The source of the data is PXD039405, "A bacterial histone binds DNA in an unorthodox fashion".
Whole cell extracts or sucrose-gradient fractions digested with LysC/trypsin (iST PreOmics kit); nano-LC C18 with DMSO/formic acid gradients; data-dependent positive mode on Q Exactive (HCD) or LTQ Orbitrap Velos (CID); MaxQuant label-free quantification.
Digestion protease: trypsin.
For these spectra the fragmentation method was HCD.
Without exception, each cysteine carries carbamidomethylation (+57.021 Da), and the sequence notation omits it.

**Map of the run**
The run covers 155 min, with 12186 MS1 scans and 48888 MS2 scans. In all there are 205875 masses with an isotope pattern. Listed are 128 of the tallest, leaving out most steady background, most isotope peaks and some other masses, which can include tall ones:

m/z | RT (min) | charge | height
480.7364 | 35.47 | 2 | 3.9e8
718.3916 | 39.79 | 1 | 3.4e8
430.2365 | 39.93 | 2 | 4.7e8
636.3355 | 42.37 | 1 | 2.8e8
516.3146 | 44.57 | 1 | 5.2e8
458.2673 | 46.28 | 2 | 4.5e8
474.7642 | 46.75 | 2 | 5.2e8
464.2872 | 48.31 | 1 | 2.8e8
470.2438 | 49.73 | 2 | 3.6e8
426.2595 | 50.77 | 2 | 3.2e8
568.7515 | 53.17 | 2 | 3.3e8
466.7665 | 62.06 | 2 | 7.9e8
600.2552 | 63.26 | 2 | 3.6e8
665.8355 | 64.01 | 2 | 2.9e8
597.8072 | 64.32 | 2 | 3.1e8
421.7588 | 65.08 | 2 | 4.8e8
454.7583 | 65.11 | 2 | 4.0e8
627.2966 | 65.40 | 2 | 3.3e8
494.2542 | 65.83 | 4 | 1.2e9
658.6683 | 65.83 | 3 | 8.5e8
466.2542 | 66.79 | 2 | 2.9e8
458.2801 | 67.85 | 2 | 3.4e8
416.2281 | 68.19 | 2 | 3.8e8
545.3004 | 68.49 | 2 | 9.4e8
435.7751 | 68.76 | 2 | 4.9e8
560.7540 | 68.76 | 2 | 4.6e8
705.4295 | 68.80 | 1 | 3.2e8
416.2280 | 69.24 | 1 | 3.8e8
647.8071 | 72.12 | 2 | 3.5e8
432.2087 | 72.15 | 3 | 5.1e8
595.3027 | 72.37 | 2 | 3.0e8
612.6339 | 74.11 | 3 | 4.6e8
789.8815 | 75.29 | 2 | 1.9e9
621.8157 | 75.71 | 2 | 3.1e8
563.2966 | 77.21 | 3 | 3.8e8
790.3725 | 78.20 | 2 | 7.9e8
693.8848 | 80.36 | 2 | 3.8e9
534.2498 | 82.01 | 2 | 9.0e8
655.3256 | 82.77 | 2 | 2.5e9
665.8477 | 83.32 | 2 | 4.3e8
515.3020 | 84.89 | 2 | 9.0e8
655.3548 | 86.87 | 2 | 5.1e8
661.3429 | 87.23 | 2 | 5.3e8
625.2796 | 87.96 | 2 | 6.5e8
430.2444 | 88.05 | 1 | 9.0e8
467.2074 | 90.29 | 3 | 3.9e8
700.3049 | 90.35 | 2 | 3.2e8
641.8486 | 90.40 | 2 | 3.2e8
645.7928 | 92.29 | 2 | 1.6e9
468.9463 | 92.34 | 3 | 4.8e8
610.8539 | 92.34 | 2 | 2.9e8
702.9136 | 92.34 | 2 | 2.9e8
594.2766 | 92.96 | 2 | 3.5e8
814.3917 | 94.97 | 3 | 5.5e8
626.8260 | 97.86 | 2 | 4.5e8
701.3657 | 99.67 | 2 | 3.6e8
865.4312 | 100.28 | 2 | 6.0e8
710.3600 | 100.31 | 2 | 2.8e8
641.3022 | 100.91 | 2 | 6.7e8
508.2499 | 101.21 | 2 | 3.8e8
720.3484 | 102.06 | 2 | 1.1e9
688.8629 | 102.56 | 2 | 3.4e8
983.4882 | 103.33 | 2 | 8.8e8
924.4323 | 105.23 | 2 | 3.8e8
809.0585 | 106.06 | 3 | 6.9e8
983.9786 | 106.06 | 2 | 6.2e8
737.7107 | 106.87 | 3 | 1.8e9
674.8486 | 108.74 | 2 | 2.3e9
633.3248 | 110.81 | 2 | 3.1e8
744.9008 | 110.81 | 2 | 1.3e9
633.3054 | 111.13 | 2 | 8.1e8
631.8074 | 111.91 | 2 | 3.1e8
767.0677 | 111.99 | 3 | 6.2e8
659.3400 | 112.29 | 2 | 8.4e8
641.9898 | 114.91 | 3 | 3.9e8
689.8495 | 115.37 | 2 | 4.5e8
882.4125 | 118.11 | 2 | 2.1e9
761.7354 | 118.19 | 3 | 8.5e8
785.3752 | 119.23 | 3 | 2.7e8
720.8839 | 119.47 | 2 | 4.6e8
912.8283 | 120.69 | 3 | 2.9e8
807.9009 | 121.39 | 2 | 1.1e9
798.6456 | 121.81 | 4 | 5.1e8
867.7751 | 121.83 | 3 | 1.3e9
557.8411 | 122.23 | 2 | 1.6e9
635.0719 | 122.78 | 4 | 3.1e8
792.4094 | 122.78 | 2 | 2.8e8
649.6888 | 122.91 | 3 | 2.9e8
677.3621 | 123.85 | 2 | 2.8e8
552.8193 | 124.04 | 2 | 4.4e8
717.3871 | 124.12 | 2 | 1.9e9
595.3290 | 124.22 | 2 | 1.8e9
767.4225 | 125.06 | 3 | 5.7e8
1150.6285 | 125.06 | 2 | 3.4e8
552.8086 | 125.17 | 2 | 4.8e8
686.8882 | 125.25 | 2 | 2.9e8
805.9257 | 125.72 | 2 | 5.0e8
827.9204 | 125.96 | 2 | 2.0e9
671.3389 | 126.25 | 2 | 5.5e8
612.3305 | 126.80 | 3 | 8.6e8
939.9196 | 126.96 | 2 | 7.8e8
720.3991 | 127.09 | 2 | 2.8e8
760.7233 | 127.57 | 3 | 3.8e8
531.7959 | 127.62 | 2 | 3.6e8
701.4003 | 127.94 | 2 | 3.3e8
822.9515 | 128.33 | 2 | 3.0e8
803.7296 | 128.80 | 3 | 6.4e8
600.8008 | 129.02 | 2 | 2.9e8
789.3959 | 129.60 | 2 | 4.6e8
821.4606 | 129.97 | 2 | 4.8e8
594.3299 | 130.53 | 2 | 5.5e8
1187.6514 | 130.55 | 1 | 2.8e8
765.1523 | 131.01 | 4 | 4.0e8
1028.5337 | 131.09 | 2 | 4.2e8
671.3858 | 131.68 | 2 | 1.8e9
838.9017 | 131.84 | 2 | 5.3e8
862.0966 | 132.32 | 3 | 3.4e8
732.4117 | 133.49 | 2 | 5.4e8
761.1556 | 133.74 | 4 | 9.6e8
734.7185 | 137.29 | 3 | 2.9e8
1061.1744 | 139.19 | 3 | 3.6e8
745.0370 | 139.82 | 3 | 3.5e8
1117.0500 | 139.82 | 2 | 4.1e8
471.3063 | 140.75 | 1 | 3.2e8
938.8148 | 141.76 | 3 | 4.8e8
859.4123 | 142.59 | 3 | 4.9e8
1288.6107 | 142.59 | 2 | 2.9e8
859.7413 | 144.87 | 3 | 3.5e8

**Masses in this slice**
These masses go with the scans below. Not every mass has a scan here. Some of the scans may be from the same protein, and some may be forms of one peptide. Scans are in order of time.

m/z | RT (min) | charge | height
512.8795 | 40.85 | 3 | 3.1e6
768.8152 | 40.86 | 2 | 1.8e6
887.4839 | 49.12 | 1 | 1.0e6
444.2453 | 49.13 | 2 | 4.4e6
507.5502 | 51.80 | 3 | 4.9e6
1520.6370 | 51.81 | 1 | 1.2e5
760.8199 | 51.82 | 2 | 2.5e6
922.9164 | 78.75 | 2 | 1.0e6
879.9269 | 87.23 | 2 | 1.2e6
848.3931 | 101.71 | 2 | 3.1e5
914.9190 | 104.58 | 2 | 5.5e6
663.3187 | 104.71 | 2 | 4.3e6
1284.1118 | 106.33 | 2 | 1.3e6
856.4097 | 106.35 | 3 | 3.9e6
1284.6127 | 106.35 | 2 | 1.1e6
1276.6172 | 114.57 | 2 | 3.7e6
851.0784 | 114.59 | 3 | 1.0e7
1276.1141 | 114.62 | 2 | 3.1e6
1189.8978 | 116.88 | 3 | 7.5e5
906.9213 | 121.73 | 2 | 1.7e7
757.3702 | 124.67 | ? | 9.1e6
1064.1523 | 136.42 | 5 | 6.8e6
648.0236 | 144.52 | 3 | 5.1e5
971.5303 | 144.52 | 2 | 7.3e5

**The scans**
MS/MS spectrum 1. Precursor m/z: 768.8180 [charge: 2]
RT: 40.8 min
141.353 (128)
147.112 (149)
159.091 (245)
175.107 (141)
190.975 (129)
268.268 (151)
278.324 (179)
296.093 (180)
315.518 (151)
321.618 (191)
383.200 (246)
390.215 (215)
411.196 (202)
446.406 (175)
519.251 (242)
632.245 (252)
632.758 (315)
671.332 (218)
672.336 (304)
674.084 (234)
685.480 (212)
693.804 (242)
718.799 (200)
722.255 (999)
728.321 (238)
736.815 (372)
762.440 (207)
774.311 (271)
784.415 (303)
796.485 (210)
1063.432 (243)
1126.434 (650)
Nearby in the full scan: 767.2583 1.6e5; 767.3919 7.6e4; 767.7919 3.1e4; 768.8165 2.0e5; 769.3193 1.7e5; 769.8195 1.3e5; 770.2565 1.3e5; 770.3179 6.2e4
Best hit: TTAHSEM(ox)DEEGWK
Assignment confidence: high
From: Methyl-accepting chemotaxis protein (mcp, Q6MNZ1)
Peak labels:
147.112	y1
159.091	imm W
175.107	a2
383.200	a4
390.215	y3
411.196	b4
519.251	y4
632.245	y10(2+)
736.815	precursor-CH4SO(2+)
774.311	b7
1126.434	y9

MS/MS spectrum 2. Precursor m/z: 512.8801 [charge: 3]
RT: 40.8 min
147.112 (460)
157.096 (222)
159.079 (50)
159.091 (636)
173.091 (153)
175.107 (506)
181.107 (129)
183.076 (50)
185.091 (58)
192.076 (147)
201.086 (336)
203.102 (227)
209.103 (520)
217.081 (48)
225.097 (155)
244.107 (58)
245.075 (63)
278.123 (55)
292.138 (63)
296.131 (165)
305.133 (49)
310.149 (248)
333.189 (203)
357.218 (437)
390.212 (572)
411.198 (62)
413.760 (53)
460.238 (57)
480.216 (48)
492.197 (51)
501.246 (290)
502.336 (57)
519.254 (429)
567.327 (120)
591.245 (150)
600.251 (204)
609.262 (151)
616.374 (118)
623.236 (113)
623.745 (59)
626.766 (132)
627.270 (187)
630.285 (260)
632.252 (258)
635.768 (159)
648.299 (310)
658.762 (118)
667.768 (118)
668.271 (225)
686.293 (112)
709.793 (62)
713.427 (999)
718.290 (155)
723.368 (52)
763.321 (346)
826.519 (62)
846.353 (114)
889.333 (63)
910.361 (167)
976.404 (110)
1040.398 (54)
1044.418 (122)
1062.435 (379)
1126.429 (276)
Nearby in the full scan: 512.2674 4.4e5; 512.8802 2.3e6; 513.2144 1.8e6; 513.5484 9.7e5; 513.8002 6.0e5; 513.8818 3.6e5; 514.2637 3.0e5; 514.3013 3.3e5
Same neutral mass as scan 1, in a different charge state and at about the same time. Recurring here: that scan's b4, y1, y3, y4, y9 and y10(2+).
Best hit: TTAHSEM(ox)DEEGWK
Assignment confidence: high
From: Methyl-accepting chemotaxis protein (mcp, Q6MNZ1)
Peak labels:
147.112	y1
159.091	imm W
173.091	internal TA
175.107	a2
181.107	internal AH-CO
185.091	b2-H2O
203.102	b2
209.103	internal AH
217.081	internal SE
225.097	internal HS
244.107	internal GW
245.075	internal DE
292.138	internal TAH-H2O
305.133	b6-H2O(2+)
310.149	internal TAH
333.189	y2
390.212	y3
411.198	b4
480.216	b5-H2O
501.246	y4-H2O
519.254	y4
600.251	y10-CH4SO(2+)
609.262	b6-H2O
623.236	y10-H2O(2+)
627.270	b6
630.285	y5-H2O
632.252	y10(2+)
635.768	y11-CH4SO(2+)
648.299	y5
658.762	y11-H2O(2+)
667.768	y11(2+)
686.293	y12-CH4SO(2+)
718.290	y12(2+)
763.321	y6
889.333	b8
910.361	y7
1062.435	y9-CH4SO
1126.429	y9

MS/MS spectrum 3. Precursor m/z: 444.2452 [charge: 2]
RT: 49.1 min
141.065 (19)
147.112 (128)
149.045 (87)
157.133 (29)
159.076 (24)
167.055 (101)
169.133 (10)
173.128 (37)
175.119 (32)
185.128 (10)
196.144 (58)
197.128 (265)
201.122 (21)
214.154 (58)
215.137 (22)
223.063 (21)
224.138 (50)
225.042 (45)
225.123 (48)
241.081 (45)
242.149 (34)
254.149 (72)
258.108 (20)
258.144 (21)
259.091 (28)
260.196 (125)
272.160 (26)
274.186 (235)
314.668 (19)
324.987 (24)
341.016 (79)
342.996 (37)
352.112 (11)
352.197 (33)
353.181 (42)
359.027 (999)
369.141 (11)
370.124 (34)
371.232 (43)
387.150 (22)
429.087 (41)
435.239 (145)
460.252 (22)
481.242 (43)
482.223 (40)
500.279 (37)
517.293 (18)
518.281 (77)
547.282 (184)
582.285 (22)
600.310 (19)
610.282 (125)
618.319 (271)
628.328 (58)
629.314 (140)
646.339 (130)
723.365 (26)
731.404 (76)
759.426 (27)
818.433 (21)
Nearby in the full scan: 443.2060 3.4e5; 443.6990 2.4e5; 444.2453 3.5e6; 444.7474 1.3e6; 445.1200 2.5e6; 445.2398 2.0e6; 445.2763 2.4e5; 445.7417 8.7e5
Best hit: QLQEELK
Assignment confidence: high
From: DUF883 domain-containing protein (Bd0986, Q6MP78)
Peak labels:
147.112	y1
214.154	a2
224.138	b2-H2O
225.123	b2-NH3
242.149	b2
260.196	y2
314.668	y5-H2O(2+)
352.197	b3-H2O
353.181	b3-NH3
369.141	internal QEE-H2O
371.232	y3-H2O
387.150	internal QEE
435.239	precursor-H2O(2+)
481.242	b4-H2O
482.223	b4-NH3
518.281	y4
610.282	b5-H2O
628.328	y5-H2O
629.314	y5-NH3
646.339	y5
723.365	b6-H2O
759.426	y6
Further peaks fit a co-eluting peptide: ASLASADVR/2 at m/z 445.24, with b2 159.076, y1 175.119, b3 272.160, y2 274.186, y4 460.252, y5 547.282, y6 618.319, y7 731.404, y8 818.433

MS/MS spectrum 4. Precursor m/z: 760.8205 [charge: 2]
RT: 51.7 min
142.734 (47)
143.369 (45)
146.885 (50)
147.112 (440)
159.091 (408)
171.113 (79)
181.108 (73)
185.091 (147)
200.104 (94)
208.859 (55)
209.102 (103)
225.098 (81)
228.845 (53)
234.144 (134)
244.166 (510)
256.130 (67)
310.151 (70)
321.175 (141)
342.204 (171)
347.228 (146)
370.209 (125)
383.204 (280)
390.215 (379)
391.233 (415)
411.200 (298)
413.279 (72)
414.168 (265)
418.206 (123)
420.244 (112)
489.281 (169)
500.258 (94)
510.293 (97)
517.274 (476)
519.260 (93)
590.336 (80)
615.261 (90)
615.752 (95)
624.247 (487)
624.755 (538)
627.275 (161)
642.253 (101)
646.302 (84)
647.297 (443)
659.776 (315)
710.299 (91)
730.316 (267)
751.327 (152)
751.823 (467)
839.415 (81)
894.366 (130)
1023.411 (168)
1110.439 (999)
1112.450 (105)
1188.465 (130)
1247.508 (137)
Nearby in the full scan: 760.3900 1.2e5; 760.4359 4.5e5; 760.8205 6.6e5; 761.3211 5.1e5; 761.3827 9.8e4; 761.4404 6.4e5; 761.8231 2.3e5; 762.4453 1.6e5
Against scan 2, this peptide measures about 15.99 Da lighter. The peaks in common include that scan's b4, b6, y1, y3 and y4. Moved by the same mass, divided by the ion's charge: scan 2's y7 to 894.366, y9 to 1110.439, y10(2+) to 624.247, y11(2+) to 659.776, y12(2+) to 710.299.
Best hit: TTAHSEMDEEGWK
Assignment confidence: high
From: Methyl-accepting chemotaxis protein (mcp, Q6MNZ1)
Peak labels:
147.112	y1
159.091	imm W
181.108	internal AH-CO
185.091	b2-H2O
209.102	internal AH
225.098	internal HS
256.130	b3-H2O
310.151	internal TAH
383.204	a4
390.215	y3
411.200	b4
519.260	y4
615.752	y10-NH3(2+)
624.247	y10(2+)
624.755	y10(2+) 13C
627.275	b6
659.776	y11(2+)
710.299	y12(2+)
751.823	precursor-H2O(2+)
894.366	y7
1023.411	y8
1110.439	y9
1188.465	b11
1247.508	y10

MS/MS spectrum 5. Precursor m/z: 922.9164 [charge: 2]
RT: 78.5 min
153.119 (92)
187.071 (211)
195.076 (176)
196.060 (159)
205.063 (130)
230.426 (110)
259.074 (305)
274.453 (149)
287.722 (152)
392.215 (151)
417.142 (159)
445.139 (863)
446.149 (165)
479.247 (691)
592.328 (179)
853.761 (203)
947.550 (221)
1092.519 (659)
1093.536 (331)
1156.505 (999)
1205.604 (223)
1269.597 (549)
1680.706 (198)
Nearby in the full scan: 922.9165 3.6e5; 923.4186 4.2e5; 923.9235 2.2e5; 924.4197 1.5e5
Best hit: EM(ox)GELLSSM(ox)NEISASSK
Assignment confidence: fairly high
From: Methyl-accepting chemotaxis protein (mcp, Q6MNZ1)
Peak labels:
187.071	internal GE
205.063	internal M(ox)G
259.074	b2-H2O
392.215	y4
445.139	b4-H2O
479.247	y5
592.328	y6
1092.519	y11-CH4SO
1156.505	y11
1205.604	y12-CH4SO
1269.597	y12
1680.706	b16-H2O

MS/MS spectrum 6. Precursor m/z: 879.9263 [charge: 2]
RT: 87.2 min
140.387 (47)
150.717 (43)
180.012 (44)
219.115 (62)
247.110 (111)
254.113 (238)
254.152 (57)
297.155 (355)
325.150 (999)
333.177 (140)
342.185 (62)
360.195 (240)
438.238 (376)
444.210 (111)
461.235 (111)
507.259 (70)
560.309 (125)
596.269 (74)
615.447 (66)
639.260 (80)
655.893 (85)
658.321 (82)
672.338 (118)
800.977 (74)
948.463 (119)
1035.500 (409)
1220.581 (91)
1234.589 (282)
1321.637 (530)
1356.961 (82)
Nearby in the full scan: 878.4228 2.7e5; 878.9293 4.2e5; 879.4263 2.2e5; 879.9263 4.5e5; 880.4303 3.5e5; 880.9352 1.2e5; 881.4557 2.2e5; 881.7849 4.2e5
Best hit: (pyro)-QAAALSAQSSETAVQGEK
Assignment confidence: high
From: Methyl-accepting chemotaxis protein (mcp, Q6MNZ1)
Peak labels:
254.113	b3
297.155	a4
325.150	b4
333.177	y3
438.238	b5
444.210	y4-NH3
461.235	y4
507.259	b6-H2O
560.309	y5
948.463	y9
1035.500	y10
1234.589	y12
1321.637	y13

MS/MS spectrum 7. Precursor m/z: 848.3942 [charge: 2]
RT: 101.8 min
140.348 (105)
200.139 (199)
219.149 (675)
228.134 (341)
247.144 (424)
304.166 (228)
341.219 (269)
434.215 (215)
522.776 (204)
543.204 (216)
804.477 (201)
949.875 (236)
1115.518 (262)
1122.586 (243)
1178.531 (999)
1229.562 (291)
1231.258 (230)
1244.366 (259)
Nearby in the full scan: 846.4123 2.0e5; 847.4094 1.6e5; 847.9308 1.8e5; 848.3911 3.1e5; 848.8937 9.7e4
Best hit: FVGVDPSANM(ox)LDVCR
Assignment confidence: fairly high
From: Methyltransferase domain-containing protein (Bd2815, Q6MJG2)
Peak labels:
219.149	a2
247.144	b2
304.166	b3
434.215	y3
1178.531	y10
1229.562	y11-CH4SO

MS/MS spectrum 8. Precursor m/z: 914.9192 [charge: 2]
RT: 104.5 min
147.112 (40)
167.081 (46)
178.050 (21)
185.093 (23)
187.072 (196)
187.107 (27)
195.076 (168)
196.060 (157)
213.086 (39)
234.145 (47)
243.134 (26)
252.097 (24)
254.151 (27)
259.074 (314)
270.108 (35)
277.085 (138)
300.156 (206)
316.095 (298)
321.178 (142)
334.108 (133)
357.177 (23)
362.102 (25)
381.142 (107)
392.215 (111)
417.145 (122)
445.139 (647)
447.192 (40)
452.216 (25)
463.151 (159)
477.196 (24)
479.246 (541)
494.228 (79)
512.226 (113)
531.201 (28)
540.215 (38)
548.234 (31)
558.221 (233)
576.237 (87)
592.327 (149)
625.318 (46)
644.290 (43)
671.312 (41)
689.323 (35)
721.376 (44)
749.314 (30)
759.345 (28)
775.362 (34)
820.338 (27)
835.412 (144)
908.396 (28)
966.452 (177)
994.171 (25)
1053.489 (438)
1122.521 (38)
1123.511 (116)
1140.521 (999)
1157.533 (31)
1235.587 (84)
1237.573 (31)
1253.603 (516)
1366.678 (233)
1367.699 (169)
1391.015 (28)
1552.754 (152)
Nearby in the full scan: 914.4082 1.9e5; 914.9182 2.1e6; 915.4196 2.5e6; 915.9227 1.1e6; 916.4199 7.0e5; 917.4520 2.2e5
Relative to scan 5, this peptide measures about 15.99 Da lighter. Shared peaks include scan 5's y4, y5 and y6. Shifted by that mass: that scan's y11 to 1140.521, y12 to 1253.603.
Best hit: EM(ox)GELLSSMNEISASSK
Assignment confidence: high
From: Methyl-accepting chemotaxis protein (mcp, Q6MNZ1)
Peak labels:
147.112	y1
187.072	internal GE
213.086	b2-CH4SO
234.145	y2
243.134	internal EL
259.074	b2-H2O
270.108	b3-CH4SO
277.085	b2
300.156	internal GEL
316.095	b3-H2O
321.178	y3
334.108	b3
357.177	internal NEI
392.215	y4
445.139	b4-H2O
447.192	internal M(ox)GEL
463.151	b4
479.246	y5
558.221	b5-H2O
576.237	b5
592.327	y6
625.318	b6-CH4SO
671.312	b6-H2O
689.323	b6
721.376	y7
835.412	y8
966.452	y9
1053.489	y10
1122.521	y11-H2O
1123.511	y11-NH3
1140.521	y11
1235.587	y12-H2O
1253.603	y12
1366.678	y13
1552.754	y15

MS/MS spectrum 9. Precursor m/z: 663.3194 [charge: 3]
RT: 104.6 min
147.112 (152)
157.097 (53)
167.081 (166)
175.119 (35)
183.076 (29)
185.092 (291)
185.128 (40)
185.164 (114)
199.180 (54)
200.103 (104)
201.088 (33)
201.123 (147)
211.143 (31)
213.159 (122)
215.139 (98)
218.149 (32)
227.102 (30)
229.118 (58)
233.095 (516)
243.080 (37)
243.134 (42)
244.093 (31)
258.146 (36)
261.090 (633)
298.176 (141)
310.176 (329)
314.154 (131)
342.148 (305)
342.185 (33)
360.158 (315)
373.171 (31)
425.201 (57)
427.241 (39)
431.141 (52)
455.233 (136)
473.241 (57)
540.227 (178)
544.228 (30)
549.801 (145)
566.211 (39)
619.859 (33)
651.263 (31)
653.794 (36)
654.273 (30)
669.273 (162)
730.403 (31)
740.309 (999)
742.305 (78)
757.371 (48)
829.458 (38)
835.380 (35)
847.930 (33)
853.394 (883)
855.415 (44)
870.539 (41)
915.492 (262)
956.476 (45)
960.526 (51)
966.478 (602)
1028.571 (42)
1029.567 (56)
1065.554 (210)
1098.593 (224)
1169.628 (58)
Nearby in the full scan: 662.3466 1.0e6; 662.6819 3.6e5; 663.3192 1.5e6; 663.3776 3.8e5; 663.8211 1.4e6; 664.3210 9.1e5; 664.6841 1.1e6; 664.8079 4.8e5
Best hit: not identified

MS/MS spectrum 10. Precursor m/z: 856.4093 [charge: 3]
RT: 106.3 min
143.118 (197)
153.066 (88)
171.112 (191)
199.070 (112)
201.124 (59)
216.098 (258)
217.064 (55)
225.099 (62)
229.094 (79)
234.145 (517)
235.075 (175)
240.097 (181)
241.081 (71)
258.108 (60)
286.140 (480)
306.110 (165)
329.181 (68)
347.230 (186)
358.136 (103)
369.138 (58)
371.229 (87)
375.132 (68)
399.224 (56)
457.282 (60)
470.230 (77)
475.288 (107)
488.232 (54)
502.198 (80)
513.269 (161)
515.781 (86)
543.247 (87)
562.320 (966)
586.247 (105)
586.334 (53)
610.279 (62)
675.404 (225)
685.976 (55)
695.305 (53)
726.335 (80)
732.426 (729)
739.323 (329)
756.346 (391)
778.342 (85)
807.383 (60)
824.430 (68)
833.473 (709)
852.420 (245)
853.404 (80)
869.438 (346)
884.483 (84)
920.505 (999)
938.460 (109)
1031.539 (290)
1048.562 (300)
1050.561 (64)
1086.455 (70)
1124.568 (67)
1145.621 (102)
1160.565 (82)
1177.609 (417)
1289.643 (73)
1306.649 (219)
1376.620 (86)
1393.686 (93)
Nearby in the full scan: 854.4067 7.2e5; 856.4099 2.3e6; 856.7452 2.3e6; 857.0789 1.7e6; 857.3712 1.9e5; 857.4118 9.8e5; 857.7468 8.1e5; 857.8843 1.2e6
Best hit: VADLNNEISM(ox)ASEEQSTGISQISK
Assignment confidence: high
From: Methyl-accepting chemotaxis protein (mcp, Q6MNZ1)
Peak labels:
143.118	a2
171.112	b2
201.124	internal IS
216.098	internal QS
217.064	internal SM(ox)-H2O
229.094	internal NN
234.145	y2
235.075	internal SM(ox)
240.097	internal EQ-H2O
258.108	internal EQ
286.140	b3
306.110	internal SM(ox)A
329.181	internal ISQ
347.230	y3
358.136	internal NNE
371.229	a4
399.224	b4
457.282	y4-H2O
475.288	y4
513.269	b5
515.781	y10-H2O(2+)
562.320	y5
610.279	b6-NH3
675.404	y6
732.426	y7
739.323	b7-NH3
756.346	b7
833.473	y8
869.438	b8
920.505	y9
938.460	b9-H2O
1031.539	y10-NH3
1048.562	y10
1177.609	y11
1306.649	y12
1393.686	y13

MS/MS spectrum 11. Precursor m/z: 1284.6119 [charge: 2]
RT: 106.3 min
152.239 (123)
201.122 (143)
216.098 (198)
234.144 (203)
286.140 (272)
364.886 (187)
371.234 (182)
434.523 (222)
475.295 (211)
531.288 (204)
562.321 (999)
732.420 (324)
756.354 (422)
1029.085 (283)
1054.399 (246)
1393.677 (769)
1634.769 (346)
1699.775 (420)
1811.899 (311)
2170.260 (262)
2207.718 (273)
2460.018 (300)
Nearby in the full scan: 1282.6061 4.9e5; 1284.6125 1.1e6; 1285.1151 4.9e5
Best hit: VADLNNEISM(ox)ASEEQSTGISQISK with an M+1 precursor
Assignment confidence: fairly high
From: Methyl-accepting chemotaxis protein (mcp, Q6MNZ1)
Peak labels:
201.122	internal IS
216.098	internal QS
234.144	y2
286.140	b3
475.295	y4
562.321	y5
732.420	y7
756.354	b7
1393.677	y13
1811.899	y17

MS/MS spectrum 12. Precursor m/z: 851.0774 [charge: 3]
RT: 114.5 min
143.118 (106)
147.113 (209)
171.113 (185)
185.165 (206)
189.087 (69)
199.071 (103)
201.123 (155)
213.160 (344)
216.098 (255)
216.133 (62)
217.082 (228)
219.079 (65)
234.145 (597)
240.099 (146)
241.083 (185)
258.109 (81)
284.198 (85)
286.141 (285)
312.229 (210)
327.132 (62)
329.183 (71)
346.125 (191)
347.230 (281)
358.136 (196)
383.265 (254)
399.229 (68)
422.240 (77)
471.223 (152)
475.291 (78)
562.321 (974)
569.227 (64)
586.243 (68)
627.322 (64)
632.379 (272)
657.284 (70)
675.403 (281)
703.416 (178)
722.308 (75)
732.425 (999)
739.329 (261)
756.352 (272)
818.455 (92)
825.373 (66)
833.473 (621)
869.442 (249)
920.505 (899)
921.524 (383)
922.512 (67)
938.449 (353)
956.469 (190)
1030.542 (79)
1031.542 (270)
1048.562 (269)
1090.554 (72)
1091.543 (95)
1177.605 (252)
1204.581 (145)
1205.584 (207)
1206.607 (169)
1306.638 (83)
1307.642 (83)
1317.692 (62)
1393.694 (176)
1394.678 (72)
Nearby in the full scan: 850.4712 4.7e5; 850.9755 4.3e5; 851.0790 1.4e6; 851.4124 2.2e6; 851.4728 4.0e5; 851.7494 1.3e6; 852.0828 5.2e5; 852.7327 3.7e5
Compared with scan 10, this peptide measures about 16.00 Da lighter. Shared peaks include that scan's y6, y7, y8, y9, y10, y11, y12 and y13.
Best hit: VADLNNEISMASEEQSTGISQISK
Assignment confidence: high
From: Methyl-accepting chemotaxis protein (mcp, Q6MNZ1)
Peak labels:
143.118	a2
147.113	y1
171.113	b2
189.087	internal ST
199.071	internal SE-H2O
201.123	internal IS
216.098	internal QS
216.133	y2-H2O
217.082	internal SE
219.079	internal SM
234.145	y2
240.099	internal EQ-H2O
258.109	internal EQ
286.141	b3
329.183	internal ISQ
346.125	internal SEE
347.230	y3
358.136	internal NNE
399.229	b4
471.223	internal LNNE
475.291	y4
562.321	y5
675.403	y6
732.425	y7
739.329	b7-NH3
756.352	b7
833.473	y8
869.442	b8
920.505	y9
938.449	b9-H2O
956.469	b9
1030.542	y10-H2O
1031.542	y10-NH3
1048.562	y10
1177.605	y11
1306.638	y12
1307.642	y12 13C
1393.694	y13
Further peaks fit a co-eluting peptide: VIVAINSDANAPIFQK/2 at m/z 850.47, with b2 213.160, b3 312.229, b4 383.265, y3 422.240, y5 632.379, y6 703.416, y10 1090.554

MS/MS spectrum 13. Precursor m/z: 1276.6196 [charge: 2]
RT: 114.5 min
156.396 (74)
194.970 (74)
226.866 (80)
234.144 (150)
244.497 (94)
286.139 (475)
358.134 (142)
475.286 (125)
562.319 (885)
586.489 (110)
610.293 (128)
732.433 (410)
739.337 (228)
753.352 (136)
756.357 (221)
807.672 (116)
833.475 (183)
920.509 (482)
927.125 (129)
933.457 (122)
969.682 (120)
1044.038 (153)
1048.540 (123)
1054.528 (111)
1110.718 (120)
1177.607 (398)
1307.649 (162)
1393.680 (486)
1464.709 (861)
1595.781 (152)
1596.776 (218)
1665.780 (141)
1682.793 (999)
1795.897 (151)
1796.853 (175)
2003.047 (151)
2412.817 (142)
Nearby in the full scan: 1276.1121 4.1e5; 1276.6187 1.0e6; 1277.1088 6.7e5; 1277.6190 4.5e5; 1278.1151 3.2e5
Best hit: VADLNNEISMASEEQSTGISQISK with an M+1 precursor
Assignment confidence: high
From: Methyl-accepting chemotaxis protein (mcp, Q6MNZ1)
Peak labels:
234.144	y2
286.139	b3
358.134	internal NNE
475.286	y4
562.319	y5
610.293	b6-NH3
732.433	y7
739.337	b7-NH3
756.357	b7
833.475	y8
920.509	y9
1177.607	y11
1393.680	y13
1464.709	y14
1595.781	y15
1596.776	y15 13C
1665.780	y16-NH3
1682.793	y16
1795.897	y17

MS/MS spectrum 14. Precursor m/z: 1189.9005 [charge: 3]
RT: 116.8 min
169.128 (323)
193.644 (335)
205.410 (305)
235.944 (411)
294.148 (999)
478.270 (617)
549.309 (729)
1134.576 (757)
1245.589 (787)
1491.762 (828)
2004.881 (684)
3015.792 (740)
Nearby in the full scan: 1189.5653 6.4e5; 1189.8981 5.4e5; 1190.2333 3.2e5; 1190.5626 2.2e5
Best hit: AMNQLDQSVQSNAASSEEIAGTAQEINTQAAIM(ox)K with an M+2 precursor
Assignment confidence: low
From: Methyl-accepting chemotaxis protein (mcp, Q6MNZ1), if the peptide is right
Peak labels:
294.148	y2
478.270	y4
549.309	y5
1134.576	y10
1491.762	y14

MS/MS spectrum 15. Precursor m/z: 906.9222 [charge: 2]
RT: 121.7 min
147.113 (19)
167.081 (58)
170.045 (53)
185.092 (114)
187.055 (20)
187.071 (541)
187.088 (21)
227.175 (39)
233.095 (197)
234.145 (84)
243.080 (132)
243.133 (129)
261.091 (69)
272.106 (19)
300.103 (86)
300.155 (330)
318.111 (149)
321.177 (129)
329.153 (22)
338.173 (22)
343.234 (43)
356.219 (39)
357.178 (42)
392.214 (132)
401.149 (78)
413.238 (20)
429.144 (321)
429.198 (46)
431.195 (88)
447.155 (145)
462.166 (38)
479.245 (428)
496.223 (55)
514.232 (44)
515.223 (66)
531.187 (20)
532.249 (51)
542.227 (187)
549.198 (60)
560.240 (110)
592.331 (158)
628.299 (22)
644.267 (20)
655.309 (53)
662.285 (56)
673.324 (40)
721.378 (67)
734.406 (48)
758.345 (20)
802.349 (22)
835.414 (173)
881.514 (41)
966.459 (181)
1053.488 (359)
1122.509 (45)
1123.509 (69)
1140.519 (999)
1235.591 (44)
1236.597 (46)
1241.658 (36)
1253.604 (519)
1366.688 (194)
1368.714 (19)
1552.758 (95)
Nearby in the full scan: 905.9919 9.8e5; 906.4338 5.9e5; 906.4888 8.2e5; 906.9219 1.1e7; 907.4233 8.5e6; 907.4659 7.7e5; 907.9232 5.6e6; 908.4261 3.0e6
Against scan 8, this peptide measures about 15.99 Da lighter. Recurring here: scan 8's y7, y8, y9, y10, y11, y12, y13 and y15. Shifted by that mass: that scan's b2 to 261.091, b3 to 318.111, b4 to 447.155, b5 to 560.240, b6 to 673.324.
Best hit: EMGELLSSMNEISASSK
Assignment confidence: high
From: Methyl-accepting chemotaxis protein (mcp, Q6MNZ1)
Peak labels:
147.113	y1
187.071	internal GE
227.175	internal LL
233.095	a2
234.145	y2
243.080	b2-H2O
243.133	internal EL
261.091	b2
300.103	b3-H2O
300.155	internal GEL
318.111	b3
321.177	y3
356.219	internal ELL
357.178	internal NEI
392.214	y4
413.238	internal GELL
429.144	b4-H2O
431.195	internal MGEL
447.155	b4
462.166	internal SMNE
479.245	y5
542.227	b5-H2O
560.240	b5
592.331	y6
655.309	b6-H2O
673.324	b6
721.378	y7
835.414	y8
966.459	y9
1053.488	y10
1122.509	y11-H2O
1140.519	y11
1235.591	y12-H2O
1236.597	y12-H2O 13C
1253.604	y12
1366.688	y13
1552.758	y15

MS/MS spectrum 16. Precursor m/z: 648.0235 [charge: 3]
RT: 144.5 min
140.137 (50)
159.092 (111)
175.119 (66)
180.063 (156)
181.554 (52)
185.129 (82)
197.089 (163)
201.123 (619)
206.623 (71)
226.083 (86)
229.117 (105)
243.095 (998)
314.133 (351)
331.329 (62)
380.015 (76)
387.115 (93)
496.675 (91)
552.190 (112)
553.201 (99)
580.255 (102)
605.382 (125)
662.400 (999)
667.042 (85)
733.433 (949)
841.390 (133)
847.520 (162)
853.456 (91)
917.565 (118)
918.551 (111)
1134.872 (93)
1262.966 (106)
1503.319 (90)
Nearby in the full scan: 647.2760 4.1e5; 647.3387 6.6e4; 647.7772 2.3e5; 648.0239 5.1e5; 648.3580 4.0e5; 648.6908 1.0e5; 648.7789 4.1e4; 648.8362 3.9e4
Best hit: ENPWASVGIAALAGFVIAR
Assignment confidence: fairly high
From: DUF883 domain-containing protein (Bd0986, Q6MP78)
Peak labels:
159.092	imm W
175.119	y1
185.129	internal IA
226.083	b2-H2O
580.255	b5-H2O
605.382	y5
662.400	y6
733.433	y7
841.390	b8
917.565	y9

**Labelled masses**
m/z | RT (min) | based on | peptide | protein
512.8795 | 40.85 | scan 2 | TTAHSEM(ox)DEEGWK | mcp
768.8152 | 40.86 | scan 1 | TTAHSEM(ox)DEEGWK | mcp
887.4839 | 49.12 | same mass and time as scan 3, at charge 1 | QLQEELK | DUF883 domain-containing protein (Q6MP78)
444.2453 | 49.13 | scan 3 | QLQEELK | DUF883 domain-containing protein (Q6MP78)
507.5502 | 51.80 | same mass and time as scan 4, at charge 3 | TTAHSEMDEEGWK | mcp
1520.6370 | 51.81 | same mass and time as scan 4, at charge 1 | TTAHSEMDEEGWK | mcp
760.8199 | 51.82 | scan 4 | TTAHSEMDEEGWK | mcp
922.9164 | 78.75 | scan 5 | EM(ox)GELLSSM(ox)NEISASSK | mcp
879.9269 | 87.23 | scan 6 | (pyro)-QAAALSAQSSETAVQGEK | mcp
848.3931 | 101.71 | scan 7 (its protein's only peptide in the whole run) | FVGVDPSANM(ox)LDVCR | Methyltransferase domain-containing protein (Q6MJG2) (rests on one peptide)
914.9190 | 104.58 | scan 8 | EM(ox)GELLSSMNEISASSK | mcp
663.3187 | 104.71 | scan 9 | unknown | -
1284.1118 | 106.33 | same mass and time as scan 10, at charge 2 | VADLNNEISM(ox)ASEEQSTGISQISK | mcp
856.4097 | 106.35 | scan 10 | VADLNNEISM(ox)ASEEQSTGISQISK | mcp
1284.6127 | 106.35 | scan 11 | VADLNNEISM(ox)ASEEQSTGISQISK with an M+1 precursor | mcp
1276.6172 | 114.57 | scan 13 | VADLNNEISMASEEQSTGISQISK with an M+1 precursor | mcp
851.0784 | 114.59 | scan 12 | VADLNNEISMASEEQSTGISQISK | mcp
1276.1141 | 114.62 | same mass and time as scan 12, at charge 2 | VADLNNEISMASEEQSTGISQISK | mcp
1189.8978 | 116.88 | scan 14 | AMNQLDQSVQSNAASSEEIAGTAQEINTQAAIM(ox)K with an M+2 precursor (uncertain) | mcp, if the peptide is right
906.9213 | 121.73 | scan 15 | EMGELLSSMNEISASSK | mcp
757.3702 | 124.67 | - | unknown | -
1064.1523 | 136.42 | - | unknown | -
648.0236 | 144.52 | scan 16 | ENPWASVGIAALAGFVIAR | DUF883 domain-containing protein (Q6MP78)
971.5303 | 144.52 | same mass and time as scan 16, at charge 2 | ENPWASVGIAALAGFVIAR | DUF883 domain-containing protein (Q6MP78)

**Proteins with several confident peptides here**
- Scans 1, 2, 4, 5, 6, 8, 10, 11, 12, 13 and 15: 4 peptides of Methyl-accepting chemotaxis protein (mcp, Q6MNZ1). These scans cover residues 409-443, 536-559 and 620-632 of its 634 residues. Scan 14 may belong here too.
- Scans 3 and 16: 2 peptides of DUF883 domain-containing protein (Bd0986, Q6MP78). These scans cover residues 13-19 and 50-68 of its 76 residues.